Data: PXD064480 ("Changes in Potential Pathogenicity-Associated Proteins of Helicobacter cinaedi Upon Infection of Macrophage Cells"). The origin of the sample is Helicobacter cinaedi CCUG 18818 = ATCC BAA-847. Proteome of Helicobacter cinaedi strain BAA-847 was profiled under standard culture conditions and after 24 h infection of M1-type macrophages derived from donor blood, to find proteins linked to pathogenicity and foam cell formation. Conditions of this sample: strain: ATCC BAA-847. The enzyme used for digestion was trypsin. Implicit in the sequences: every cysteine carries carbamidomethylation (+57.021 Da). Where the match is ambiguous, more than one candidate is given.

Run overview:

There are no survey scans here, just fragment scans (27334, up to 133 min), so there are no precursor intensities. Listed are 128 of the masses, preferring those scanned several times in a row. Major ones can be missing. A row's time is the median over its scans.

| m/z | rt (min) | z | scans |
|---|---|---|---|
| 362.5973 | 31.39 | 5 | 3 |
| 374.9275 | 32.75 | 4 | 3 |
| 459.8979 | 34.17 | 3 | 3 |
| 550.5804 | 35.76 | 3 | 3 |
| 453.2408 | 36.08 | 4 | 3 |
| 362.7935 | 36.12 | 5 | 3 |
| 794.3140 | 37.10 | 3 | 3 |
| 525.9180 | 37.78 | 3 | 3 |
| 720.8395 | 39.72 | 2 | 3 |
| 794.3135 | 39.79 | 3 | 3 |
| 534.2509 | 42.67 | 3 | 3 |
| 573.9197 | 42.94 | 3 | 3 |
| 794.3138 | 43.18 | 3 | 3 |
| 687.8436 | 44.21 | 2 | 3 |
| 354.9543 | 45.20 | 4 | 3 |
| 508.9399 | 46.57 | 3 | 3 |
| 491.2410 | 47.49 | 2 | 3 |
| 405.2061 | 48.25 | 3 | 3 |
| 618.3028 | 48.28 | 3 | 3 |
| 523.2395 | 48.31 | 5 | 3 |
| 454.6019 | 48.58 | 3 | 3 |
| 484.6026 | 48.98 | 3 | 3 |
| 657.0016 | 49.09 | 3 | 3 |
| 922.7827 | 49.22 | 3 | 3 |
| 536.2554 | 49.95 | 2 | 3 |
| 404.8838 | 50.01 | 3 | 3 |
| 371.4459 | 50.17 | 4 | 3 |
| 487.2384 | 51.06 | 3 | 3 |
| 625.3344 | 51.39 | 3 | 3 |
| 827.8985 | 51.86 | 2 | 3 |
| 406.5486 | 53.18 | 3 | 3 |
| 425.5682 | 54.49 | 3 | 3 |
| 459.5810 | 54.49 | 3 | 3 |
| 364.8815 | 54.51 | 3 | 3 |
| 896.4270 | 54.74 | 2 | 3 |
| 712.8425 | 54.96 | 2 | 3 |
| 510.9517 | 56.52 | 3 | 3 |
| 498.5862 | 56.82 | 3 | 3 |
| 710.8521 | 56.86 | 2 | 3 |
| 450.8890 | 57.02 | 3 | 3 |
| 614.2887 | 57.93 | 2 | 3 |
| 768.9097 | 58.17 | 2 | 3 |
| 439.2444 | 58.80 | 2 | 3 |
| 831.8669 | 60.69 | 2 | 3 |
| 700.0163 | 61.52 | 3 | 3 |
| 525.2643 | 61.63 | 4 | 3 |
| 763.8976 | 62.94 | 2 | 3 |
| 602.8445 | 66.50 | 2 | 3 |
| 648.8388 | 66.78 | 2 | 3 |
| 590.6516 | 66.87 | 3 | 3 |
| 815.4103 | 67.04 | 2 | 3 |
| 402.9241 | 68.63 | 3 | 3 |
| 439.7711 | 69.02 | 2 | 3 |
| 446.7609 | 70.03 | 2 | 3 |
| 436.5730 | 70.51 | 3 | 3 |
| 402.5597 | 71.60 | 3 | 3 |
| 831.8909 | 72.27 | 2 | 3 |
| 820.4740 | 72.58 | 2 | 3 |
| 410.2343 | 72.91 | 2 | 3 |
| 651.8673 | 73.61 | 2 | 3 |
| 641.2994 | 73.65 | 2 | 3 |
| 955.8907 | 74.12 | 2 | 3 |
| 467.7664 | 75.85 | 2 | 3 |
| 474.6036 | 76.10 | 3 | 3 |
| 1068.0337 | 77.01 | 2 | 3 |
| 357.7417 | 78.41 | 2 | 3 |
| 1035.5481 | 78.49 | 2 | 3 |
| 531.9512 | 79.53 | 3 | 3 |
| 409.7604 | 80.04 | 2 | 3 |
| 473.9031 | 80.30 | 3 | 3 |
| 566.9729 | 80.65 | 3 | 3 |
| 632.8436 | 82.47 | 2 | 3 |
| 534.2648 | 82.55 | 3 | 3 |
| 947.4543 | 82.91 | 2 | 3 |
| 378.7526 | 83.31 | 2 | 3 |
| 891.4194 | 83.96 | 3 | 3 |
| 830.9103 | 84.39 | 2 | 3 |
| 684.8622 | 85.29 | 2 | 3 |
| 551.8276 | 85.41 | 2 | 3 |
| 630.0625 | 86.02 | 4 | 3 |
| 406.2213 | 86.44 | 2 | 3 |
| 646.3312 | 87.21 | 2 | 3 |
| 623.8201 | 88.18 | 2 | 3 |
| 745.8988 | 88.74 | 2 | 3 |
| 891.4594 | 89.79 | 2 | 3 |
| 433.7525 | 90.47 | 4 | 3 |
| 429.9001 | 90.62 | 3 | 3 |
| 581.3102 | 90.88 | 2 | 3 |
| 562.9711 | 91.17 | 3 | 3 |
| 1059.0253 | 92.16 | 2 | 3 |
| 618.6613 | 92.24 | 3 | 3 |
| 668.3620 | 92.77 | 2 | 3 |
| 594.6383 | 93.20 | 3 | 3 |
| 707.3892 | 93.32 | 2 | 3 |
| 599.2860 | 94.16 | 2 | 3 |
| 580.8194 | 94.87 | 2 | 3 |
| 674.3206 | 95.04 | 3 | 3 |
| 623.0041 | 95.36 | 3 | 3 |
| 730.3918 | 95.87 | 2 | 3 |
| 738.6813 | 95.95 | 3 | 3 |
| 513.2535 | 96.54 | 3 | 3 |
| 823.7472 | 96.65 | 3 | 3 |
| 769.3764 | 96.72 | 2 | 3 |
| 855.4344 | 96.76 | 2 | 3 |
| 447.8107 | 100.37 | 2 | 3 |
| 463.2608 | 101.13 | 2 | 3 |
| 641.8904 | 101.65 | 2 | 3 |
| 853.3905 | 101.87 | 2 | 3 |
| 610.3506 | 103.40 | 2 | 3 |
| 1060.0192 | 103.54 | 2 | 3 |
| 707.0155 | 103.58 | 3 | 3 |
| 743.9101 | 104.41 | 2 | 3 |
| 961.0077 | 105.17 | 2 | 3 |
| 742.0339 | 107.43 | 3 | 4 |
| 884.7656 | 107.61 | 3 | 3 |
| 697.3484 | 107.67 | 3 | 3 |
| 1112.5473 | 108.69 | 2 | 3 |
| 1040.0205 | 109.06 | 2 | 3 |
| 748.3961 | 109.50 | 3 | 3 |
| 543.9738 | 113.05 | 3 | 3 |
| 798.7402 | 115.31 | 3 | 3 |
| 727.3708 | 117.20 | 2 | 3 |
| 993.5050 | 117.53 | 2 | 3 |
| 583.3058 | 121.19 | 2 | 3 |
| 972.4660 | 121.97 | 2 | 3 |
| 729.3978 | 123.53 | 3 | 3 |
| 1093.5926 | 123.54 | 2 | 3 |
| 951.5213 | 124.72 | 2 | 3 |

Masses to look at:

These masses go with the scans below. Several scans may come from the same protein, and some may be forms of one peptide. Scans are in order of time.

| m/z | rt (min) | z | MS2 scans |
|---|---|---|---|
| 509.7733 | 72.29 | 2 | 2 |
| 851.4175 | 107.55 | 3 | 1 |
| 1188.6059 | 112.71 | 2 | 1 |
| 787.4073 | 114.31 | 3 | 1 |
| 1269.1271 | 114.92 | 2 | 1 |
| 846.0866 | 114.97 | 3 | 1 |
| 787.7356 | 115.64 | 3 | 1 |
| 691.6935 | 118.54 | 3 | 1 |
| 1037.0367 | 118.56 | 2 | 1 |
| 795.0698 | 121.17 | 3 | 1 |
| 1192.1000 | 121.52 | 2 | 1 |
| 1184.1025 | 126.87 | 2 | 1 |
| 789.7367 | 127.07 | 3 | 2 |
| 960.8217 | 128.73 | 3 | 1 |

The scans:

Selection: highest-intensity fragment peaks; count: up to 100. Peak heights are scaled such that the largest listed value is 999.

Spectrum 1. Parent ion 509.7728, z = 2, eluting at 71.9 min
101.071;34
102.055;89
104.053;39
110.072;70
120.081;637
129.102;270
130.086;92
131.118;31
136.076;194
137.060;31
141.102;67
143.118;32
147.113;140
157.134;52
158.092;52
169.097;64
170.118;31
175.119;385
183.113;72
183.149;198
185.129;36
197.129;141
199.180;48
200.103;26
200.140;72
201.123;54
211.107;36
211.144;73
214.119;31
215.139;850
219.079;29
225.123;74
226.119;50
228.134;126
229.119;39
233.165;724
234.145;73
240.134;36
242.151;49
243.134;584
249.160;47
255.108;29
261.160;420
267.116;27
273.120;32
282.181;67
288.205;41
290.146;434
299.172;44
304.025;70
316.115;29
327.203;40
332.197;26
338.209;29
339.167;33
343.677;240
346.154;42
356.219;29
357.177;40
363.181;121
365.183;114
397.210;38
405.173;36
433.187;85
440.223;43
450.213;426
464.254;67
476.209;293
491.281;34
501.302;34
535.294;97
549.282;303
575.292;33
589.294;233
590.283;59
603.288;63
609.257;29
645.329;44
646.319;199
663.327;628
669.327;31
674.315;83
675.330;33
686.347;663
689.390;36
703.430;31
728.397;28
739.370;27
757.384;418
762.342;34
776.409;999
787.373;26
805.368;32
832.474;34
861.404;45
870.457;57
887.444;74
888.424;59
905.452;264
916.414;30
Sequences that fit:
- LELNVSGMR, very high
Annotated peaks:
102.055	imm(E)
104.053	imm(M)
158.092	y1-NH3
175.119	y1
215.139	a2
225.123	b2-H2O
243.134	b2
327.203	internal LNV
338.209	b3-H2O
339.167	internal ELN-H2O
346.154	y3-NH3
356.219	b3
357.177	internal ELN
363.181	y3
433.187	y4-NH3
450.213	y4
549.282	y5
663.327	y6
776.409	y7
887.444	y8-H2O
888.424	y8-NH3
905.452	y8

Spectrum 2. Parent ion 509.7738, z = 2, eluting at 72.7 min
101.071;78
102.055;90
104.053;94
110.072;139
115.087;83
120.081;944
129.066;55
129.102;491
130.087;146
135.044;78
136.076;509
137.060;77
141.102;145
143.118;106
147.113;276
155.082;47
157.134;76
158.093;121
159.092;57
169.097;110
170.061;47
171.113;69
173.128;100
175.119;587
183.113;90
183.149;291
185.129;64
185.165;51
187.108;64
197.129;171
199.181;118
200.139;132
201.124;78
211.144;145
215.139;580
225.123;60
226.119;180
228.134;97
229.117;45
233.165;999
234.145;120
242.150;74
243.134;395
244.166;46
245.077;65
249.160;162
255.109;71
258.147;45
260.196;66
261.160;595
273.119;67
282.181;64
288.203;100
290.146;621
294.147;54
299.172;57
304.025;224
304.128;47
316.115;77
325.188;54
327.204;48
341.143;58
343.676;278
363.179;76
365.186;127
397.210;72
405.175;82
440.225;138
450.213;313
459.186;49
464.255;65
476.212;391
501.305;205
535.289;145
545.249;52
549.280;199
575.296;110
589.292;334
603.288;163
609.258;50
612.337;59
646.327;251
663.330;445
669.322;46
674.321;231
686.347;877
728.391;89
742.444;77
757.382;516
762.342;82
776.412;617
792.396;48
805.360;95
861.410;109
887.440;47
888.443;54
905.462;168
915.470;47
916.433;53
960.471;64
The same precursor as scan 1. Recurring here: scan 1's b2, y1, y3, y4, y5, y6, y7 and y8.
Sequences that fit:
- LELNVSGMR, very high
Annotated peaks:
102.055	imm(E)
104.053	imm(M)
158.093	y1-NH3
175.119	y1
215.139	a2
225.123	b2-H2O
243.134	b2
327.204	internal LNV
363.179	y3
450.213	y4
549.280	y5
663.330	y6
776.412	y7
887.440	y8-H2O
905.462	y8
Likely co-fragmented peptide: FLAPIADDR, charge 2, m/z 509.27; its peaks: b2 261.160, y2 290.146, y3 405.175, y4 476.212, y5 589.292, y6 686.347, y7 757.382

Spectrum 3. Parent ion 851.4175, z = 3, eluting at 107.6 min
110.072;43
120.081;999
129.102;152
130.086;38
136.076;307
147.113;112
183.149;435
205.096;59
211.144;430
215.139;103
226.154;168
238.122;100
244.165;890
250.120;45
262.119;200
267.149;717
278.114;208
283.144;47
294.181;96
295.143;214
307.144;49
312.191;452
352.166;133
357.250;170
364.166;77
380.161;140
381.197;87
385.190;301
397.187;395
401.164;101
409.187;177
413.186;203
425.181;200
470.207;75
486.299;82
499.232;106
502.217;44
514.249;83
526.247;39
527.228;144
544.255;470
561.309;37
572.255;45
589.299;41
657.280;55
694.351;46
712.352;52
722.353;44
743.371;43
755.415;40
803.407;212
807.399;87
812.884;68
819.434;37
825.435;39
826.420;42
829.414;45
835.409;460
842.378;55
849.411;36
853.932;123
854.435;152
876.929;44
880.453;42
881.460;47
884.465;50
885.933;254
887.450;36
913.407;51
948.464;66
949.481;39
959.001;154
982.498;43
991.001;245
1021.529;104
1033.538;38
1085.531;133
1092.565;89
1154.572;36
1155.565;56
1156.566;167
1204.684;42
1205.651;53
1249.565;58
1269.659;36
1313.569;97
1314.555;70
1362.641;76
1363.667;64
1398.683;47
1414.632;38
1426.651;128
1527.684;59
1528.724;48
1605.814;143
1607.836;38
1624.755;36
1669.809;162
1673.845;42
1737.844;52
Sequences that fit:
- FFGGYPITPSSEIAHEM[+15.9949]SVELPK, very high
Annotated peaks:
110.072	imm(H)
120.081	imm(F)
129.102	y1-H2O
130.086	y1-NH3
136.076	imm(Y)
147.113	y1
183.149	internal PI-CO
205.096	internal FG
211.144	internal PI
215.139	internal IT
226.154	y2-H2O
244.165	y2
262.119	internal FGG
267.149	a2
278.114	internal GGY
294.181	internal PIT-H2O
295.143	b2
312.191	internal PIT
352.166	b3
357.250	y3
401.164	internal PSSE
409.187	b4
425.181	internal FGGY
514.249	internal PSSEI
544.255	a5
572.255	b5
743.371	y13^2+
803.407	y15-CH4SO^2+
819.434	y7
835.409	y15^2+
853.932	y16-CH4SO^2+
854.435	y16-CH4SO^2+ M+1
876.929	y16-H2O^2+
885.933	y16^2+
948.464	y8
959.001	y18-CH4SO^2+
982.498	y18-NH3^2+
991.001	y18^2+
1021.529	y9-CH4SO
1085.531	y9
1092.565	y10-CH4SO
1156.566	y10
1205.651	y11-CH4SO
1269.659	y11
1398.683	y12
1605.814	y15-CH4SO
1669.809	y15

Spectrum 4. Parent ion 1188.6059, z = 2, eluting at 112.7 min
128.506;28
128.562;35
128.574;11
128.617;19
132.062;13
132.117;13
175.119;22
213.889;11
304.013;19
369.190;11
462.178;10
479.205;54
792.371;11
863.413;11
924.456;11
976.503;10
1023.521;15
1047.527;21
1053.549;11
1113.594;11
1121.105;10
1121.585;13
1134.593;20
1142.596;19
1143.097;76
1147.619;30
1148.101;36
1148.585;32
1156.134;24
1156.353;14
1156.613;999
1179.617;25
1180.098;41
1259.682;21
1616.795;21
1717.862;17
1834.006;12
Sequences that fit:
- M[+15.9949]RELITGGNELVALAAIESGCR, high
Annotated peaks:
175.119	y1
369.190	b3-CH4SO
462.178	y4-NH3
479.205	y4
792.371	y7
863.413	y8
1047.527	y10
1156.613	precursor-CH4SO^2+
1180.098	precursor-NH3^2+
1259.682	y12
1616.795	y16
1717.862	y17
1834.006	b18-CH4SO

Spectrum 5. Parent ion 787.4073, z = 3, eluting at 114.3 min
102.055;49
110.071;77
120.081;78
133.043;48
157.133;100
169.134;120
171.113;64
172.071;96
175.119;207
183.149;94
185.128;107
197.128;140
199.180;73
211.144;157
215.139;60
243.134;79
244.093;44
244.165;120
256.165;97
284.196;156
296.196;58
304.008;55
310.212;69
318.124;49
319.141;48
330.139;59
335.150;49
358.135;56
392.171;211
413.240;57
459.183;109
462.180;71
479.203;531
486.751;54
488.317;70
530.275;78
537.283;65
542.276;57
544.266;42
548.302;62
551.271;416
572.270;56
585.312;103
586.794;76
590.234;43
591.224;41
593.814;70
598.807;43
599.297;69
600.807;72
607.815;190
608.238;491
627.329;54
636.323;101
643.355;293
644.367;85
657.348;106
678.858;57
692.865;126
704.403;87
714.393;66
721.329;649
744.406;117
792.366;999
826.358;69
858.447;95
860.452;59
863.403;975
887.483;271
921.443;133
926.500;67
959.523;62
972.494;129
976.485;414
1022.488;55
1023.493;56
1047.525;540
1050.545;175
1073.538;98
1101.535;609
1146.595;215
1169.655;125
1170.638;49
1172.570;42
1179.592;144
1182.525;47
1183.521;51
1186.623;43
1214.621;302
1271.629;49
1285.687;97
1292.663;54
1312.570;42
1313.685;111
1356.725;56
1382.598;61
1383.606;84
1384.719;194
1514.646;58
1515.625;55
Against scan 4, this peptide measures about 16.00 Da lighter. The peaks in common include that scan's y1, y4, y7, y8 and y10.
Sequences that fit:
- MRELITGGNELVALAAIESGCR, very high
Annotated peaks:
102.055	imm(E)
133.043	imm(C(cam))
157.133	internal AL-CO
171.113	internal VA
172.071	internal GN
175.119	y1
185.128	internal AL
197.128	internal IT-H2O
215.139	internal IT
243.134	internal EL
244.093	internal NE
256.165	internal ALA
284.196	internal LVA
318.124	y2-NH3
330.139	internal TGGN
335.150	y2
358.135	internal GGNE
392.171	y3
413.240	internal ELVA
462.180	y4-NH3
479.203	y4
486.751	b9^2+
530.275	b4
551.271	b10^2+
590.234	y5-H2O
591.224	y5-NH3
598.807	b11-H2O^2+
599.297	b11-NH3^2+
607.815	b11^2+
643.355	b5
657.348	b12^2+
692.865	b13^2+
721.329	y6
744.406	b6
792.366	y7
858.447	b8
863.403	y8
972.494	b9
976.485	y9
1047.525	y10
1073.538	a10
1101.535	b10
1146.595	y11
1186.623	a11
1214.621	b11
1285.687	a12
1313.685	b12
1356.725	a13
1384.719	b13
Likely co-fragmented peptide: LPVVWLHMAECTGCSESLLR, charge 3, m/z 786.72; its peaks: b2 211.144, b3 310.212, y4 488.317, y8 921.443, y9 1022.488, y10 1182.525, y12 1382.598

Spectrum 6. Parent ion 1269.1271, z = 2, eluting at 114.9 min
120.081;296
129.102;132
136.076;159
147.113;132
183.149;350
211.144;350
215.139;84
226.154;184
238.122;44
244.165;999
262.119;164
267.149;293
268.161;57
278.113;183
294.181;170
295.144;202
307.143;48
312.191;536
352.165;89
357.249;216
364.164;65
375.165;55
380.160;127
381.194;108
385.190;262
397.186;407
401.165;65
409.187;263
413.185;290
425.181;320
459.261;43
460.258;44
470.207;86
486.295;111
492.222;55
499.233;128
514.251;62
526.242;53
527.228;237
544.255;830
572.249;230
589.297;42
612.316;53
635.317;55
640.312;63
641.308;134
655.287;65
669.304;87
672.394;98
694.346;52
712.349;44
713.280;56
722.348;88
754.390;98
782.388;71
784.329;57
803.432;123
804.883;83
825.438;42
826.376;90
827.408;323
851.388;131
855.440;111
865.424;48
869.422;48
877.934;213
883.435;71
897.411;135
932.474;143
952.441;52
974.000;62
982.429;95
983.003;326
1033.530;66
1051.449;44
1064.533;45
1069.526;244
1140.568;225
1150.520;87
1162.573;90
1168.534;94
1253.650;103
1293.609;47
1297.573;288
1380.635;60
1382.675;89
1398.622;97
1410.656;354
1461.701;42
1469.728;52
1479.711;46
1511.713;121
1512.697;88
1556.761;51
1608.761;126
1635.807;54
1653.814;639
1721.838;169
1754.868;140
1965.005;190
Sequences that fit:
- FFGGYPITPSSEIAHEMSVELPK with an M+1 precursor, very high
Annotated peaks:
120.081	imm(F)
129.102	y1-H2O
136.076	imm(Y)
147.113	y1
183.149	internal PI-CO
211.144	internal PI
215.139	internal IT
226.154	y2-H2O
244.165	y2
262.119	internal FGG
267.149	a2
278.113	internal GGY
294.181	internal PIT-H2O
295.144	b2
312.191	internal PIT
352.165	b3
357.249	y3
375.165	internal GGYP
381.194	a4
401.165	internal PSSE
409.187	b4
425.181	internal FGGY
486.295	y4
514.251	internal PSSEI
544.255	a5
572.249	b5
641.308	a6
669.304	b6
672.394	y6
754.390	a7
782.388	b7
803.432	y7
827.408	y15^2+
855.440	a8
865.424	b8-H2O
869.422	y16-NH3^2+
877.934	y16^2+
883.435	b8
932.474	y8
974.000	y18-H2O^2+
983.003	y18^2+
1064.533	y19^2+
1069.526	y9
1140.568	y10
1253.650	y11
1469.728	y13
1556.761	y14
1635.807	y15-H2O
1653.814	y15
1754.868	y16
1965.005	y18

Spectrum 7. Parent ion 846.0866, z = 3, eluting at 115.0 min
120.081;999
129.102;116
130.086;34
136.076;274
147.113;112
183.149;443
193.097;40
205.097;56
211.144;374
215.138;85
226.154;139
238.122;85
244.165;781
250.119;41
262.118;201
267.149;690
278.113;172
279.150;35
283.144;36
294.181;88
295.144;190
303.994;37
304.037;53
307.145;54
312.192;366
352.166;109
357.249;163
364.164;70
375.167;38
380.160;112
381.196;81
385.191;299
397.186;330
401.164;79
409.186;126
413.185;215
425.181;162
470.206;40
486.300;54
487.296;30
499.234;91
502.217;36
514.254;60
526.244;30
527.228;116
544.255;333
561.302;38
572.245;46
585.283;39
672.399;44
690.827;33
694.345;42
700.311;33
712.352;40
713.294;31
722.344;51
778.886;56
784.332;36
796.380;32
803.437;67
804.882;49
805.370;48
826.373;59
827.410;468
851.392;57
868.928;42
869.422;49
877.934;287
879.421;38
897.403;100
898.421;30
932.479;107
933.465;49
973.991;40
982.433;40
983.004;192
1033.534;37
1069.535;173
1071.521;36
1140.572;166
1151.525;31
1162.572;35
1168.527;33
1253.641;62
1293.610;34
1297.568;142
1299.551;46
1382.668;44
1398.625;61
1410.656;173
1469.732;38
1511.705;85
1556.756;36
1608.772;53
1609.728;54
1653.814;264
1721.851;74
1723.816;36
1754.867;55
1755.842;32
Compared with scan 3, this peptide measures about 15.99 Da lighter. The peaks in common include that scan's b2, b3, b4, b5, y1, y2 and y3. Moved by the same mass: that scan's y7 to 803.437, y8 to 932.479, y9 to 1069.535, y10 to 1140.572, y15 to 1653.814.
Sequences that fit:
- FFGGYPITPSSEIAHEMSVELPK, very high
Annotated peaks:
120.081	imm(F)
129.102	y1-H2O
130.086	y1-NH3
136.076	imm(Y)
147.113	y1
183.149	internal PI-CO
205.097	internal FG
211.144	internal PI
215.138	internal IT
226.154	y2-H2O
244.165	y2
262.118	internal FGG
267.149	a2
278.113	internal GGY
294.181	internal PIT-H2O
295.144	b2
312.192	internal PIT
352.166	b3
357.249	y3
375.167	internal GGYP
401.164	internal PSSE
409.186	b4
425.181	internal FGGY
514.254	internal PSSEI
544.255	a5
572.245	b5
672.399	y6
778.886	y14^2+
803.437	y7
827.410	y15^2+
868.928	y16-H2O^2+
869.422	y16-NH3^2+
877.934	y16^2+
932.479	y8
973.991	y18-H2O^2+
983.004	y18^2+
1069.535	y9
1140.572	y10
1469.732	y13
1556.756	y14
1653.814	y15
1754.867	y16

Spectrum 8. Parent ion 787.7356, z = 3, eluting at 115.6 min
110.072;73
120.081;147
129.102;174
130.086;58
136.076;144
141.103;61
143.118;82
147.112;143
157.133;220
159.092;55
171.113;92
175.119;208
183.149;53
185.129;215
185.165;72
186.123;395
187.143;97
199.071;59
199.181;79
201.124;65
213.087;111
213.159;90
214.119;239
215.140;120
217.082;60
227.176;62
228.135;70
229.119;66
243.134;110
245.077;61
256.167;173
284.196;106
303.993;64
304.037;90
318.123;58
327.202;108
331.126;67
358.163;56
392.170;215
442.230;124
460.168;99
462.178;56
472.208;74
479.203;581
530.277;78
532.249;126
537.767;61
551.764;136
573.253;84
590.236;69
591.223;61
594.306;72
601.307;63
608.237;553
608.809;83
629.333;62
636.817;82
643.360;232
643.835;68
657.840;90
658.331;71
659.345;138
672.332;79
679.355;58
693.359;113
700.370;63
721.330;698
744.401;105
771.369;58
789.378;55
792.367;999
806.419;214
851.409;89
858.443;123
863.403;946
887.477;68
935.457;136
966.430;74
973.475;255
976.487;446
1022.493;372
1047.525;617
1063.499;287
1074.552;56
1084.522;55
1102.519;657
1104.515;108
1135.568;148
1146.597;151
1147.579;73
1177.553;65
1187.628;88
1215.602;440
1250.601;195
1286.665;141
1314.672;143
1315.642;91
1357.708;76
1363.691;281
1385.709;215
Relative to scan 5, this peptide measures about 0.98 Da heavier. Shared peaks include that scan's y3, y4, y6, y7, y8, y9, y10 and y11. Shifted by that mass, divided by the ion's charge: scan 5's b9 to 973.475, b10 to 1102.519, b10^2+ to 551.764, b11 to 1215.602, b12 to 1314.672.
Sequences that fit:
- MRELITGGN[+0.9840]ELVALAAIESGCR, very high
Annotated peaks:
143.118	internal VA-CO
157.133	internal AL-CO
171.113	internal VA
175.119	y1
185.129	internal AL
185.165	internal LV-CO
187.143	internal IT-CO
199.071	internal ES-H2O
199.181	internal LI-CO
213.159	internal LV
215.140	internal IT
217.082	internal ES
227.176	internal LI
243.134	internal EL
245.077	internal N[+0.9840]E
256.167	internal ALA
284.196	internal LVA
318.123	y2-NH3
327.202	internal ALAA
331.126	internal TGGN[+0.9840]
358.163	internal N[+0.9840]EL
392.170	y3
462.178	y4-NH3
479.203	y4
530.277	b4
551.764	b10^2+
590.236	y5-H2O
591.223	y5-NH3
643.360	b5
657.840	b12^2+
693.359	b13^2+
721.330	y6
744.401	b6
792.367	y7
851.409	y17-NH3^2+
858.443	b8
863.403	y8
973.475	b9
976.487	y9
1047.525	y10
1102.519	b10
1146.597	y11
1215.602	b11
1314.672	b12
1357.708	a13
1385.709	b13

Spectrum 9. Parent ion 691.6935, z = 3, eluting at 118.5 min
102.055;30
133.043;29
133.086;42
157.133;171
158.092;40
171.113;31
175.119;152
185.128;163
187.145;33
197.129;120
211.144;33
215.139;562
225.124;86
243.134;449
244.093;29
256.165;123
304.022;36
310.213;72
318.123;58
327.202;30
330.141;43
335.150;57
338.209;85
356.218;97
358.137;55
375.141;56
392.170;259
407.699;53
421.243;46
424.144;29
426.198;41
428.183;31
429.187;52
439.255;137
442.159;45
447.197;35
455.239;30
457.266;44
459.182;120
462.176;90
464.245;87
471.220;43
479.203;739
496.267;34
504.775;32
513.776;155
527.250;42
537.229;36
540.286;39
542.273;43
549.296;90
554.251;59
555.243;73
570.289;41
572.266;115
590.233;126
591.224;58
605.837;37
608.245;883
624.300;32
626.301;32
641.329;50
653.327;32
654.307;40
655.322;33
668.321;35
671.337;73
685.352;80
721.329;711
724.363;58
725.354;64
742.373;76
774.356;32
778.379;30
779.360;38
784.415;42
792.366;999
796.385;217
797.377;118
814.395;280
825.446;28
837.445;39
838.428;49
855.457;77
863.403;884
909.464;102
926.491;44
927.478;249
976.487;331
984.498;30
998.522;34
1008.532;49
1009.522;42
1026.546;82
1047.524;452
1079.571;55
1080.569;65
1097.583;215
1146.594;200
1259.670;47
Relative to scan 5, the neutral mass is about 287.14 Da lighter. The peaks in common include that scan's y3, y4, y6, y7, y8, y9, y10 and y11. Shifted by that mass: that scan's b4 to 243.134 (b2 here), b5 to 356.218 (b3 here), b6 to 457.266 (b4 here), b9 to 685.352 (b7 here), b10 to 814.395 (b8 here).
Sequences that fit:
- ELITGGNELVALAAIESGCR, very high
Annotated peaks:
102.055	a1
133.043	imm(C(cam))
157.133	internal AL-CO
158.092	y1-NH3
171.113	internal VA
175.119	y1
185.128	internal AL
215.139	a2
225.124	b2-H2O
243.134	b2
244.093	internal NE
256.165	internal ALA
318.123	y2-NH3
327.202	internal ALAA
330.141	internal TGGN
335.150	y2
338.209	b3-H2O
356.218	b3
358.137	internal GGNE
375.141	y3-NH3
392.170	y3
439.255	b4-H2O
457.266	b4
462.176	y4-NH3
479.203	y4
590.233	y5-H2O
591.224	y5-NH3
608.245	y5
668.321	b7-NH3
685.352	b7
721.329	y6
774.356	y7-H2O
792.366	y7
796.385	b8-H2O
814.395	b8
863.403	y8
909.464	b9-H2O
927.478	b9
976.487	y9
1008.532	b10-H2O
1009.522	b10-NH3
1026.546	b10
1047.524	y10
1079.571	b11-H2O
1080.569	b11-H2O M+1
1097.583	b11
1146.594	y11
1259.670	y12

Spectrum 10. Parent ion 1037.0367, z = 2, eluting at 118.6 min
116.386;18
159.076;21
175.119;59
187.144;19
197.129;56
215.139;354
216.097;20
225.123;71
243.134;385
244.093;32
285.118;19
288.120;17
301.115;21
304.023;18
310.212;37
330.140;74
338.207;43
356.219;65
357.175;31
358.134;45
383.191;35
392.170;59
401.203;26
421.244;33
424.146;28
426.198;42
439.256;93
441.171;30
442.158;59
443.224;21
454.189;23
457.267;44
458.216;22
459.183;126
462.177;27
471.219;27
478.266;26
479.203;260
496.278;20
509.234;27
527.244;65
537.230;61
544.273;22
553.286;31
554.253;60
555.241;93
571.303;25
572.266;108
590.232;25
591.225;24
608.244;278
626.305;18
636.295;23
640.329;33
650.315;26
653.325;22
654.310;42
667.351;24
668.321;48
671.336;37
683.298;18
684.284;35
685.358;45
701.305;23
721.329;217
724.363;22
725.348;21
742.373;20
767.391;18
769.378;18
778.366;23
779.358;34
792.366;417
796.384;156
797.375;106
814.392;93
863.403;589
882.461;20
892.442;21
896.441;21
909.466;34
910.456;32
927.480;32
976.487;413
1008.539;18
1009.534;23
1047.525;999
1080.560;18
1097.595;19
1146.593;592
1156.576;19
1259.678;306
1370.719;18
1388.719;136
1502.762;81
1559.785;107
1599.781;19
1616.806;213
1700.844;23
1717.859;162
The same neutral mass as scan 9, in a different charge state and at about the same time. Shared peaks include that scan's y5, y6, y7, y8, y9, y10, y11 and y12.
Sequences that fit:
- ELITGGNELVALAAIESGCR, very high
Annotated peaks:
159.076	internal TG
175.119	y1
215.139	a2
216.097	internal TGG
225.123	b2-H2O
243.134	b2
244.093	internal NE
301.115	internal GNE
330.140	internal TGGN
338.207	b3-H2O
356.219	b3
357.175	internal NEL
358.134	internal GGNE
392.170	y3
401.203	internal AIES
439.256	b4-H2O
457.267	b4
462.177	y4-NH3
479.203	y4
496.278	b5-H2O
571.303	b6
590.232	y5-H2O
591.225	y5-NH3
608.244	y5
668.321	b7-NH3
685.358	b7
721.329	y6
792.366	y7
796.384	b8-H2O
797.375	b8-NH3
814.392	b8
863.403	y8
909.466	b9-H2O
910.456	b9-NH3
927.480	b9
976.487	y9
1008.539	b10-H2O
1047.525	y10
1080.560	b11-NH3
1146.593	y11
1259.678	y12
1370.719	y13-H2O
1388.719	y13
1502.762	y14
1559.785	y15
1599.781	y16-NH3
1616.806	y16
1717.859	y17

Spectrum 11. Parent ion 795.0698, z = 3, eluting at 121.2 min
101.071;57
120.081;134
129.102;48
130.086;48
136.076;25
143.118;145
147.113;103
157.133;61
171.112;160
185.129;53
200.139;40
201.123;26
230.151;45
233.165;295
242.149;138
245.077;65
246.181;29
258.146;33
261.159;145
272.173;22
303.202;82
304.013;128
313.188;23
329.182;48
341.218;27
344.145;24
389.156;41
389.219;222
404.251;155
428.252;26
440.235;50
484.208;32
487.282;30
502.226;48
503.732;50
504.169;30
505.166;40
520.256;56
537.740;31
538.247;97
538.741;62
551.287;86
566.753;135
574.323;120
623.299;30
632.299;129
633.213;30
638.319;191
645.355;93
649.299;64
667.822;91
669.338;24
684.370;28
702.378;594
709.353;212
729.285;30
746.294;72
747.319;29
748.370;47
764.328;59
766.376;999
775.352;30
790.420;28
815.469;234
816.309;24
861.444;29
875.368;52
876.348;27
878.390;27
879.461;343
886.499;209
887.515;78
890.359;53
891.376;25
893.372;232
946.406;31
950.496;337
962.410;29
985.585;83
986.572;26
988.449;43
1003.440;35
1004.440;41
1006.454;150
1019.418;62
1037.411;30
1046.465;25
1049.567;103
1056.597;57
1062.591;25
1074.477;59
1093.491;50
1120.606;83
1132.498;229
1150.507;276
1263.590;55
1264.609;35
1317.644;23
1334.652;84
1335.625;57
Sequences that fit:
- FIQMEDEISGIAVALGASM[+15.9949]TGVK, very high
Annotated peaks:
101.071	imm(Q)
120.081	imm(F)
129.102	y1-H2O
130.086	y1-NH3
143.118	internal GI-CO
147.113	y1
157.133	internal IA-CO
171.112	internal GI
185.129	internal IA
201.123	internal IS
233.165	a2
242.149	internal IQ
245.077	internal ED
246.181	y2
258.146	internal ISG
261.159	b2
303.202	y3
313.188	internal ALGA
329.182	internal SGIA
341.218	internal GIAV
389.219	b3
404.251	y4
440.235	y9^2+
520.256	b4
551.287	y5
574.323	y6-CH4SO
638.319	y6
645.355	y7-CH4SO
649.299	b5
702.378	y8-CH4SO
709.353	y7
748.370	y8-H2O
764.328	b6
766.376	y8
861.444	y9-H2O
875.368	b7-H2O
876.348	b7-NH3
879.461	y9
886.499	y10-CH4SO
893.372	b7
950.496	y10
988.449	b8-H2O
1006.454	b8
1049.567	y11
1093.491	b9
1120.606	y12
1132.498	b10-H2O
1150.507	b10
1263.590	b11

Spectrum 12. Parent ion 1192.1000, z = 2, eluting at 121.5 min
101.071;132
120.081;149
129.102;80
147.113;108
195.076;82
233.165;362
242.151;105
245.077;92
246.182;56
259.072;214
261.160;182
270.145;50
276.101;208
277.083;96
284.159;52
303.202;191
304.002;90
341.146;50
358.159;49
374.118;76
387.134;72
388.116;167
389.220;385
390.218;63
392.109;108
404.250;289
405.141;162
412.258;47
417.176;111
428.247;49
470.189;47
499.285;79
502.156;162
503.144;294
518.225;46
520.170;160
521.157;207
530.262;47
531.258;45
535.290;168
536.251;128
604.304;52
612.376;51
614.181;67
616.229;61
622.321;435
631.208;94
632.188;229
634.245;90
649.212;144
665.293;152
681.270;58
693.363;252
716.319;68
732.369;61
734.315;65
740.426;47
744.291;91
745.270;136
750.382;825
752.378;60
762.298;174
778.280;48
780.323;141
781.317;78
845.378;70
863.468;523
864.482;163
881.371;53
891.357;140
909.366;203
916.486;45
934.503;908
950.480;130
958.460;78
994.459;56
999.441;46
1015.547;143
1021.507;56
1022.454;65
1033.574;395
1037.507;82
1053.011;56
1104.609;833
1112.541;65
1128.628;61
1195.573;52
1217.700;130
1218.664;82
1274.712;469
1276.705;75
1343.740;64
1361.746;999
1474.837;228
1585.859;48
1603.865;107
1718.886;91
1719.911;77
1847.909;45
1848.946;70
The same neutral mass as scan 11, in a different charge state and at about the same time. A modification may sit on another residue here, which would move the fragments between the two sites. Shared peaks include that scan's b2, b3, y1, y2, y3 and y4.
Sequences that fit:
- FIQM[+15.9949]EDEISGIAVALGASMTGVK, very high
Annotated peaks:
101.071	imm(Q)
120.081	imm(F)
129.102	y1-H2O
147.113	y1
233.165	a2
242.151	internal IQ
245.077	internal ED
246.182	y2
261.160	b2
276.101	internal QM[+15.9949]
277.083	internal M[+15.9949]E
303.202	y3
358.159	internal DEI
374.118	internal EDE
387.134	internal QM[+15.9949]E-H2O
389.220	b3
392.109	internal M[+15.9949]ED
404.250	y4
405.141	internal QM[+15.9949]E
518.225	internal IQM[+15.9949]E
520.170	internal QM[+15.9949]ED
521.157	internal M[+15.9949]EDE
535.290	y5
536.251	b4
604.304	y6-H2O
622.321	y6
665.293	b5
693.363	y7
732.369	y8-H2O
750.382	y8
780.323	b6
863.468	y9
881.371	a7
891.357	b7-H2O
909.366	b7
916.486	y10-H2O
934.503	y10
994.459	a8
1015.547	y11-H2O
1022.454	b8
1033.574	y11
1053.011	y21-H2O^2+
1104.609	y12
1217.700	y13
1274.712	y14
1343.740	y15-H2O
1361.746	y15
1474.837	y16
1585.859	y17-H2O
1603.865	y17
1718.886	y18

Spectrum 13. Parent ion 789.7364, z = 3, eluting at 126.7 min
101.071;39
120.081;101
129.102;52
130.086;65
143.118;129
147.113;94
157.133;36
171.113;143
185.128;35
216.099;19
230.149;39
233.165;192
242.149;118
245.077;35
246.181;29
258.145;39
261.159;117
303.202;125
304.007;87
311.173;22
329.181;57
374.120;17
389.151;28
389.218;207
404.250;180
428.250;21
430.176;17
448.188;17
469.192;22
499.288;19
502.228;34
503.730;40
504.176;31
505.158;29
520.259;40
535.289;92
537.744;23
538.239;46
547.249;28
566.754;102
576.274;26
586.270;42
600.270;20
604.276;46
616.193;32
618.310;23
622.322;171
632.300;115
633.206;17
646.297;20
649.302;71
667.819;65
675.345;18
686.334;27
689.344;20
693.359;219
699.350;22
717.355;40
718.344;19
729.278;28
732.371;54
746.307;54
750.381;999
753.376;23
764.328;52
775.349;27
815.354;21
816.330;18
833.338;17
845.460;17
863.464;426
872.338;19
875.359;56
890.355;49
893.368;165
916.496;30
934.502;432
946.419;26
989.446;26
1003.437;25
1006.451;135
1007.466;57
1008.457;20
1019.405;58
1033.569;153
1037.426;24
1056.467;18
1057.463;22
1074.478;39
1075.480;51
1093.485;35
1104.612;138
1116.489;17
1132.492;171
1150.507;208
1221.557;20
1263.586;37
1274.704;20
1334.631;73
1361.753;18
Against scan 12, the neutral mass is about 16.00 Da lighter. The peaks in common include that scan's y7, y8, y9, y10, y11, y12, y14 and y15. Shifted by that mass: that scan's b4 to 520.259, b5 to 649.302, b6 to 764.328, b7 to 893.368, b8 to 1006.451.
Sequences that fit:
- FIQMEDEISGIAVALGASMTGVK, very high
Annotated peaks:
101.071	imm(Q)
120.081	imm(F)
129.102	y1-H2O
130.086	y1-NH3
143.118	internal GI-CO
147.113	y1
157.133	internal IA-CO
171.113	internal GI
185.128	internal IA
216.099	internal GAS
233.165	a2
242.149	internal IQ
245.077	internal ED
246.181	y2
258.145	internal ISG
261.159	b2
303.202	y3
329.181	internal SGIA
374.120	internal EDE
389.151	internal QME
389.218	b3
404.250	y4
504.176	internal QMED
505.158	internal MEDE
520.259	b4
535.289	y5
622.322	y6
649.302	b5
675.345	y7-H2O
693.359	y7
732.371	y8-H2O
750.381	y8
764.328	b6
845.460	y9-H2O
863.464	y9
875.359	b7-H2O
893.368	b7
916.496	y10-H2O
934.502	y10
1006.451	b8
1033.569	y11
1075.480	b9-H2O
1093.485	b9
1104.612	y12
1132.492	b10-H2O
1150.507	b10
1263.586	b11
1274.704	y14
1334.631	b12
1361.753	y15

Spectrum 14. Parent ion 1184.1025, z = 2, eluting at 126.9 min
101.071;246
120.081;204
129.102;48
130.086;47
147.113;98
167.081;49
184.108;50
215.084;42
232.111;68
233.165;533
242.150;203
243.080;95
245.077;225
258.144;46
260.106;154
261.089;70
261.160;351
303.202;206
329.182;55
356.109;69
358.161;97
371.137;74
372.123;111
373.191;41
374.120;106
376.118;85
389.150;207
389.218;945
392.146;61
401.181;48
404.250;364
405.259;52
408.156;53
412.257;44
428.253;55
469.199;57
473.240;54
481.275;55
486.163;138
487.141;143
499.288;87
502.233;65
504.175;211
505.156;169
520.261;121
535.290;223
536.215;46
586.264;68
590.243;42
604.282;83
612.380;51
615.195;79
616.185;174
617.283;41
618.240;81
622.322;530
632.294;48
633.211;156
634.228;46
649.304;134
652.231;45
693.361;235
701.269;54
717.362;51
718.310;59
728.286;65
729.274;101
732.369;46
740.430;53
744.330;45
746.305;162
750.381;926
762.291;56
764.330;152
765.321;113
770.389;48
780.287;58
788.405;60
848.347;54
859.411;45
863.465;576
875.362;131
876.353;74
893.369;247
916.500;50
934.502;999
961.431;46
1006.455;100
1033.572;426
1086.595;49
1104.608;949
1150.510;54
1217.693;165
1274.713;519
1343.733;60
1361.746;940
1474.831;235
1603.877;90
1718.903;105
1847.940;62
The same neutral mass as scan 13, at another charge and at about the same time. The peaks in common include scan 13's y7, y8, y9, y10, y11, y12, y14 and y15.
Sequences that fit:
- FIQMEDEISGIAVALGASMTGVK, very high
Annotated peaks:
101.071	imm(Q)
120.081	imm(F)
129.102	y1-H2O
130.086	y1-NH3
147.113	y1
232.111	internal QM-CO
233.165	a2
242.150	internal IQ
243.080	internal ME-H2O
245.077	internal ED
258.144	internal ISG
260.106	internal QM
261.089	internal ME
261.160	b2
303.202	y3
329.182	internal SGIA
356.109	internal EDE-H2O
358.161	internal DEI
371.137	internal QME-H2O
373.191	internal IQM
374.120	internal EDE
376.118	internal MED
389.150	internal QME
389.218	b3
404.250	y4
502.233	internal IQME
504.175	internal QMED
505.156	internal MEDE
520.261	b4
535.290	y5
622.322	y6
649.304	b5
693.361	y7
732.369	y8-H2O
750.381	y8
764.330	b6
863.465	y9
875.362	b7-H2O
893.369	b7
916.500	y10-H2O
934.502	y10
1006.455	b8
1033.572	y11
1086.595	y12-H2O
1104.608	y12
1150.510	b10
1217.693	y13
1274.713	y14
1343.733	y15-H2O
1361.746	y15
1474.831	y16
1603.877	y17
1718.903	y18
1847.940	y19

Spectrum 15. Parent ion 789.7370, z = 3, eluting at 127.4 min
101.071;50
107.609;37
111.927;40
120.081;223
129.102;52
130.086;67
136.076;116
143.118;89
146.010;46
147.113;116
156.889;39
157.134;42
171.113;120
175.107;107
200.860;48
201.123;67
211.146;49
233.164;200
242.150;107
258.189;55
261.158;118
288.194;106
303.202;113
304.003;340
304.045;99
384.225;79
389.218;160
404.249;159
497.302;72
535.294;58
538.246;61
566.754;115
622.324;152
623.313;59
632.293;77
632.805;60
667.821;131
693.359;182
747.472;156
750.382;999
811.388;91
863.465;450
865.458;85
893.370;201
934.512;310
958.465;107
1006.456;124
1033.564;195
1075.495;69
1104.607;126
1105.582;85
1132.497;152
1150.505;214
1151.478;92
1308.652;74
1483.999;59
The same neutral mass as scan 14, in a different charge state. Shared peaks include scan 14's y5, y6, y7, y8, y9, y10, y11 and y12.
Sequences that fit:
- FIQMEDEISGIAVALGASMTGVK, very high
Annotated peaks:
101.071	imm(Q)
120.081	imm(F)
129.102	y1-H2O
130.086	y1-NH3
143.118	internal GI-CO
147.113	y1
171.113	internal GI
201.123	internal IS
233.164	a2
242.150	internal IQ
261.158	b2
303.202	y3
389.218	b3
404.249	y4
535.294	y5
622.324	y6
693.359	y7
750.382	y8
863.465	y9
893.370	b7
934.512	y10
1006.456	b8
1033.564	y11
1104.607	y12
1132.497	b10-H2O
1150.505	b10

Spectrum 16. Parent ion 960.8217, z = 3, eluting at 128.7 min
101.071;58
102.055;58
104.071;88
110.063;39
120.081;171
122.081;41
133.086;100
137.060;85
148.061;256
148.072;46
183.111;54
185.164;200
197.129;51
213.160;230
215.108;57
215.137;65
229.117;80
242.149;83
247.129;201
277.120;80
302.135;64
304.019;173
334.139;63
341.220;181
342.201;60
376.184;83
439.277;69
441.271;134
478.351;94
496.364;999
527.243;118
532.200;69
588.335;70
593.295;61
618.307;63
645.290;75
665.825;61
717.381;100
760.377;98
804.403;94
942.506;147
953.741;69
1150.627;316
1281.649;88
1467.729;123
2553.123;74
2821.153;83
Sequences that fit:
- VIVEFESPATQELITEAILDTGFEVE with an M+1 precursor, high
Annotated peaks:
101.071	imm(Q)
102.055	imm(E)
120.081	imm(F)
148.061	y1
185.164	a2
213.160	b2
229.117	y2-H2O
247.129	y2
302.135	internal TEA
334.139	internal GFE
342.201	internal IVE
376.184	internal VEF
441.271	b4
527.243	internal PATQE
588.335	b5
717.381	b6

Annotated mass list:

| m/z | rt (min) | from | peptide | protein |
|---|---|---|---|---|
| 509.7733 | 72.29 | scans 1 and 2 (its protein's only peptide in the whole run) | LELNVSGMR | copP (rests on one peptide) |
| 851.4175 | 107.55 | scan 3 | FFGGYPITPSSEIAHEM[+15.9949]SVELPK | oorA |
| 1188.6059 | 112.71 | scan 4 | M[+15.9949]RELITGGNELVALAAIESGCR | oorA |
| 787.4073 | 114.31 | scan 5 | MRELITGGNELVALAAIESGCR | oorA |
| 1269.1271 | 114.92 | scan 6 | FFGGYPITPSSEIAHEMSVELPK with an M+1 precursor | oorA |
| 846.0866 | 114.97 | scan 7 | FFGGYPITPSSEIAHEMSVELPK | oorA |
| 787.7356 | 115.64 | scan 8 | MRELITGGN[+0.9840]ELVALAAIESGCR | oorA |
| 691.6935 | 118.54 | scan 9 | ELITGGNELVALAAIESGCR | oorA |
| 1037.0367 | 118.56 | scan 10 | ELITGGNELVALAAIESGCR | oorA |
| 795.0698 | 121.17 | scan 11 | FIQMEDEISGIAVALGASM[+15.9949]TGVK | oorA |
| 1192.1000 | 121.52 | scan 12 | FIQM[+15.9949]EDEISGIAVALGASMTGVK | oorA |
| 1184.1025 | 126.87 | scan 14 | FIQMEDEISGIAVALGASMTGVK | oorA |
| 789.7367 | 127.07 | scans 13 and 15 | FIQMEDEISGIAVALGASMTGVK | oorA |
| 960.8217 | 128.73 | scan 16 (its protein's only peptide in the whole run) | VIVEFESPATQELITEAILDTGFEVE with an M+1 precursor | copP (rests on one peptide) |

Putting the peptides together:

- Scans 1, 2 and 16: 2 peptides of COP-associated protein (copP, A0AAI8QHZ1). These scans cover residues 3-11 and 41-66 of its 66 residues.
- Scans 3, 4, 5, 6, 7, 8, 9, 10, 11, 12, 13, 14 and 15: 4 peptides of 2-oxoglutarate-acceptor oxidoreductase subunit (oorA, A0AAI8MNW6). These scans cover residues 1-45 and 50-72 of its 374 residues.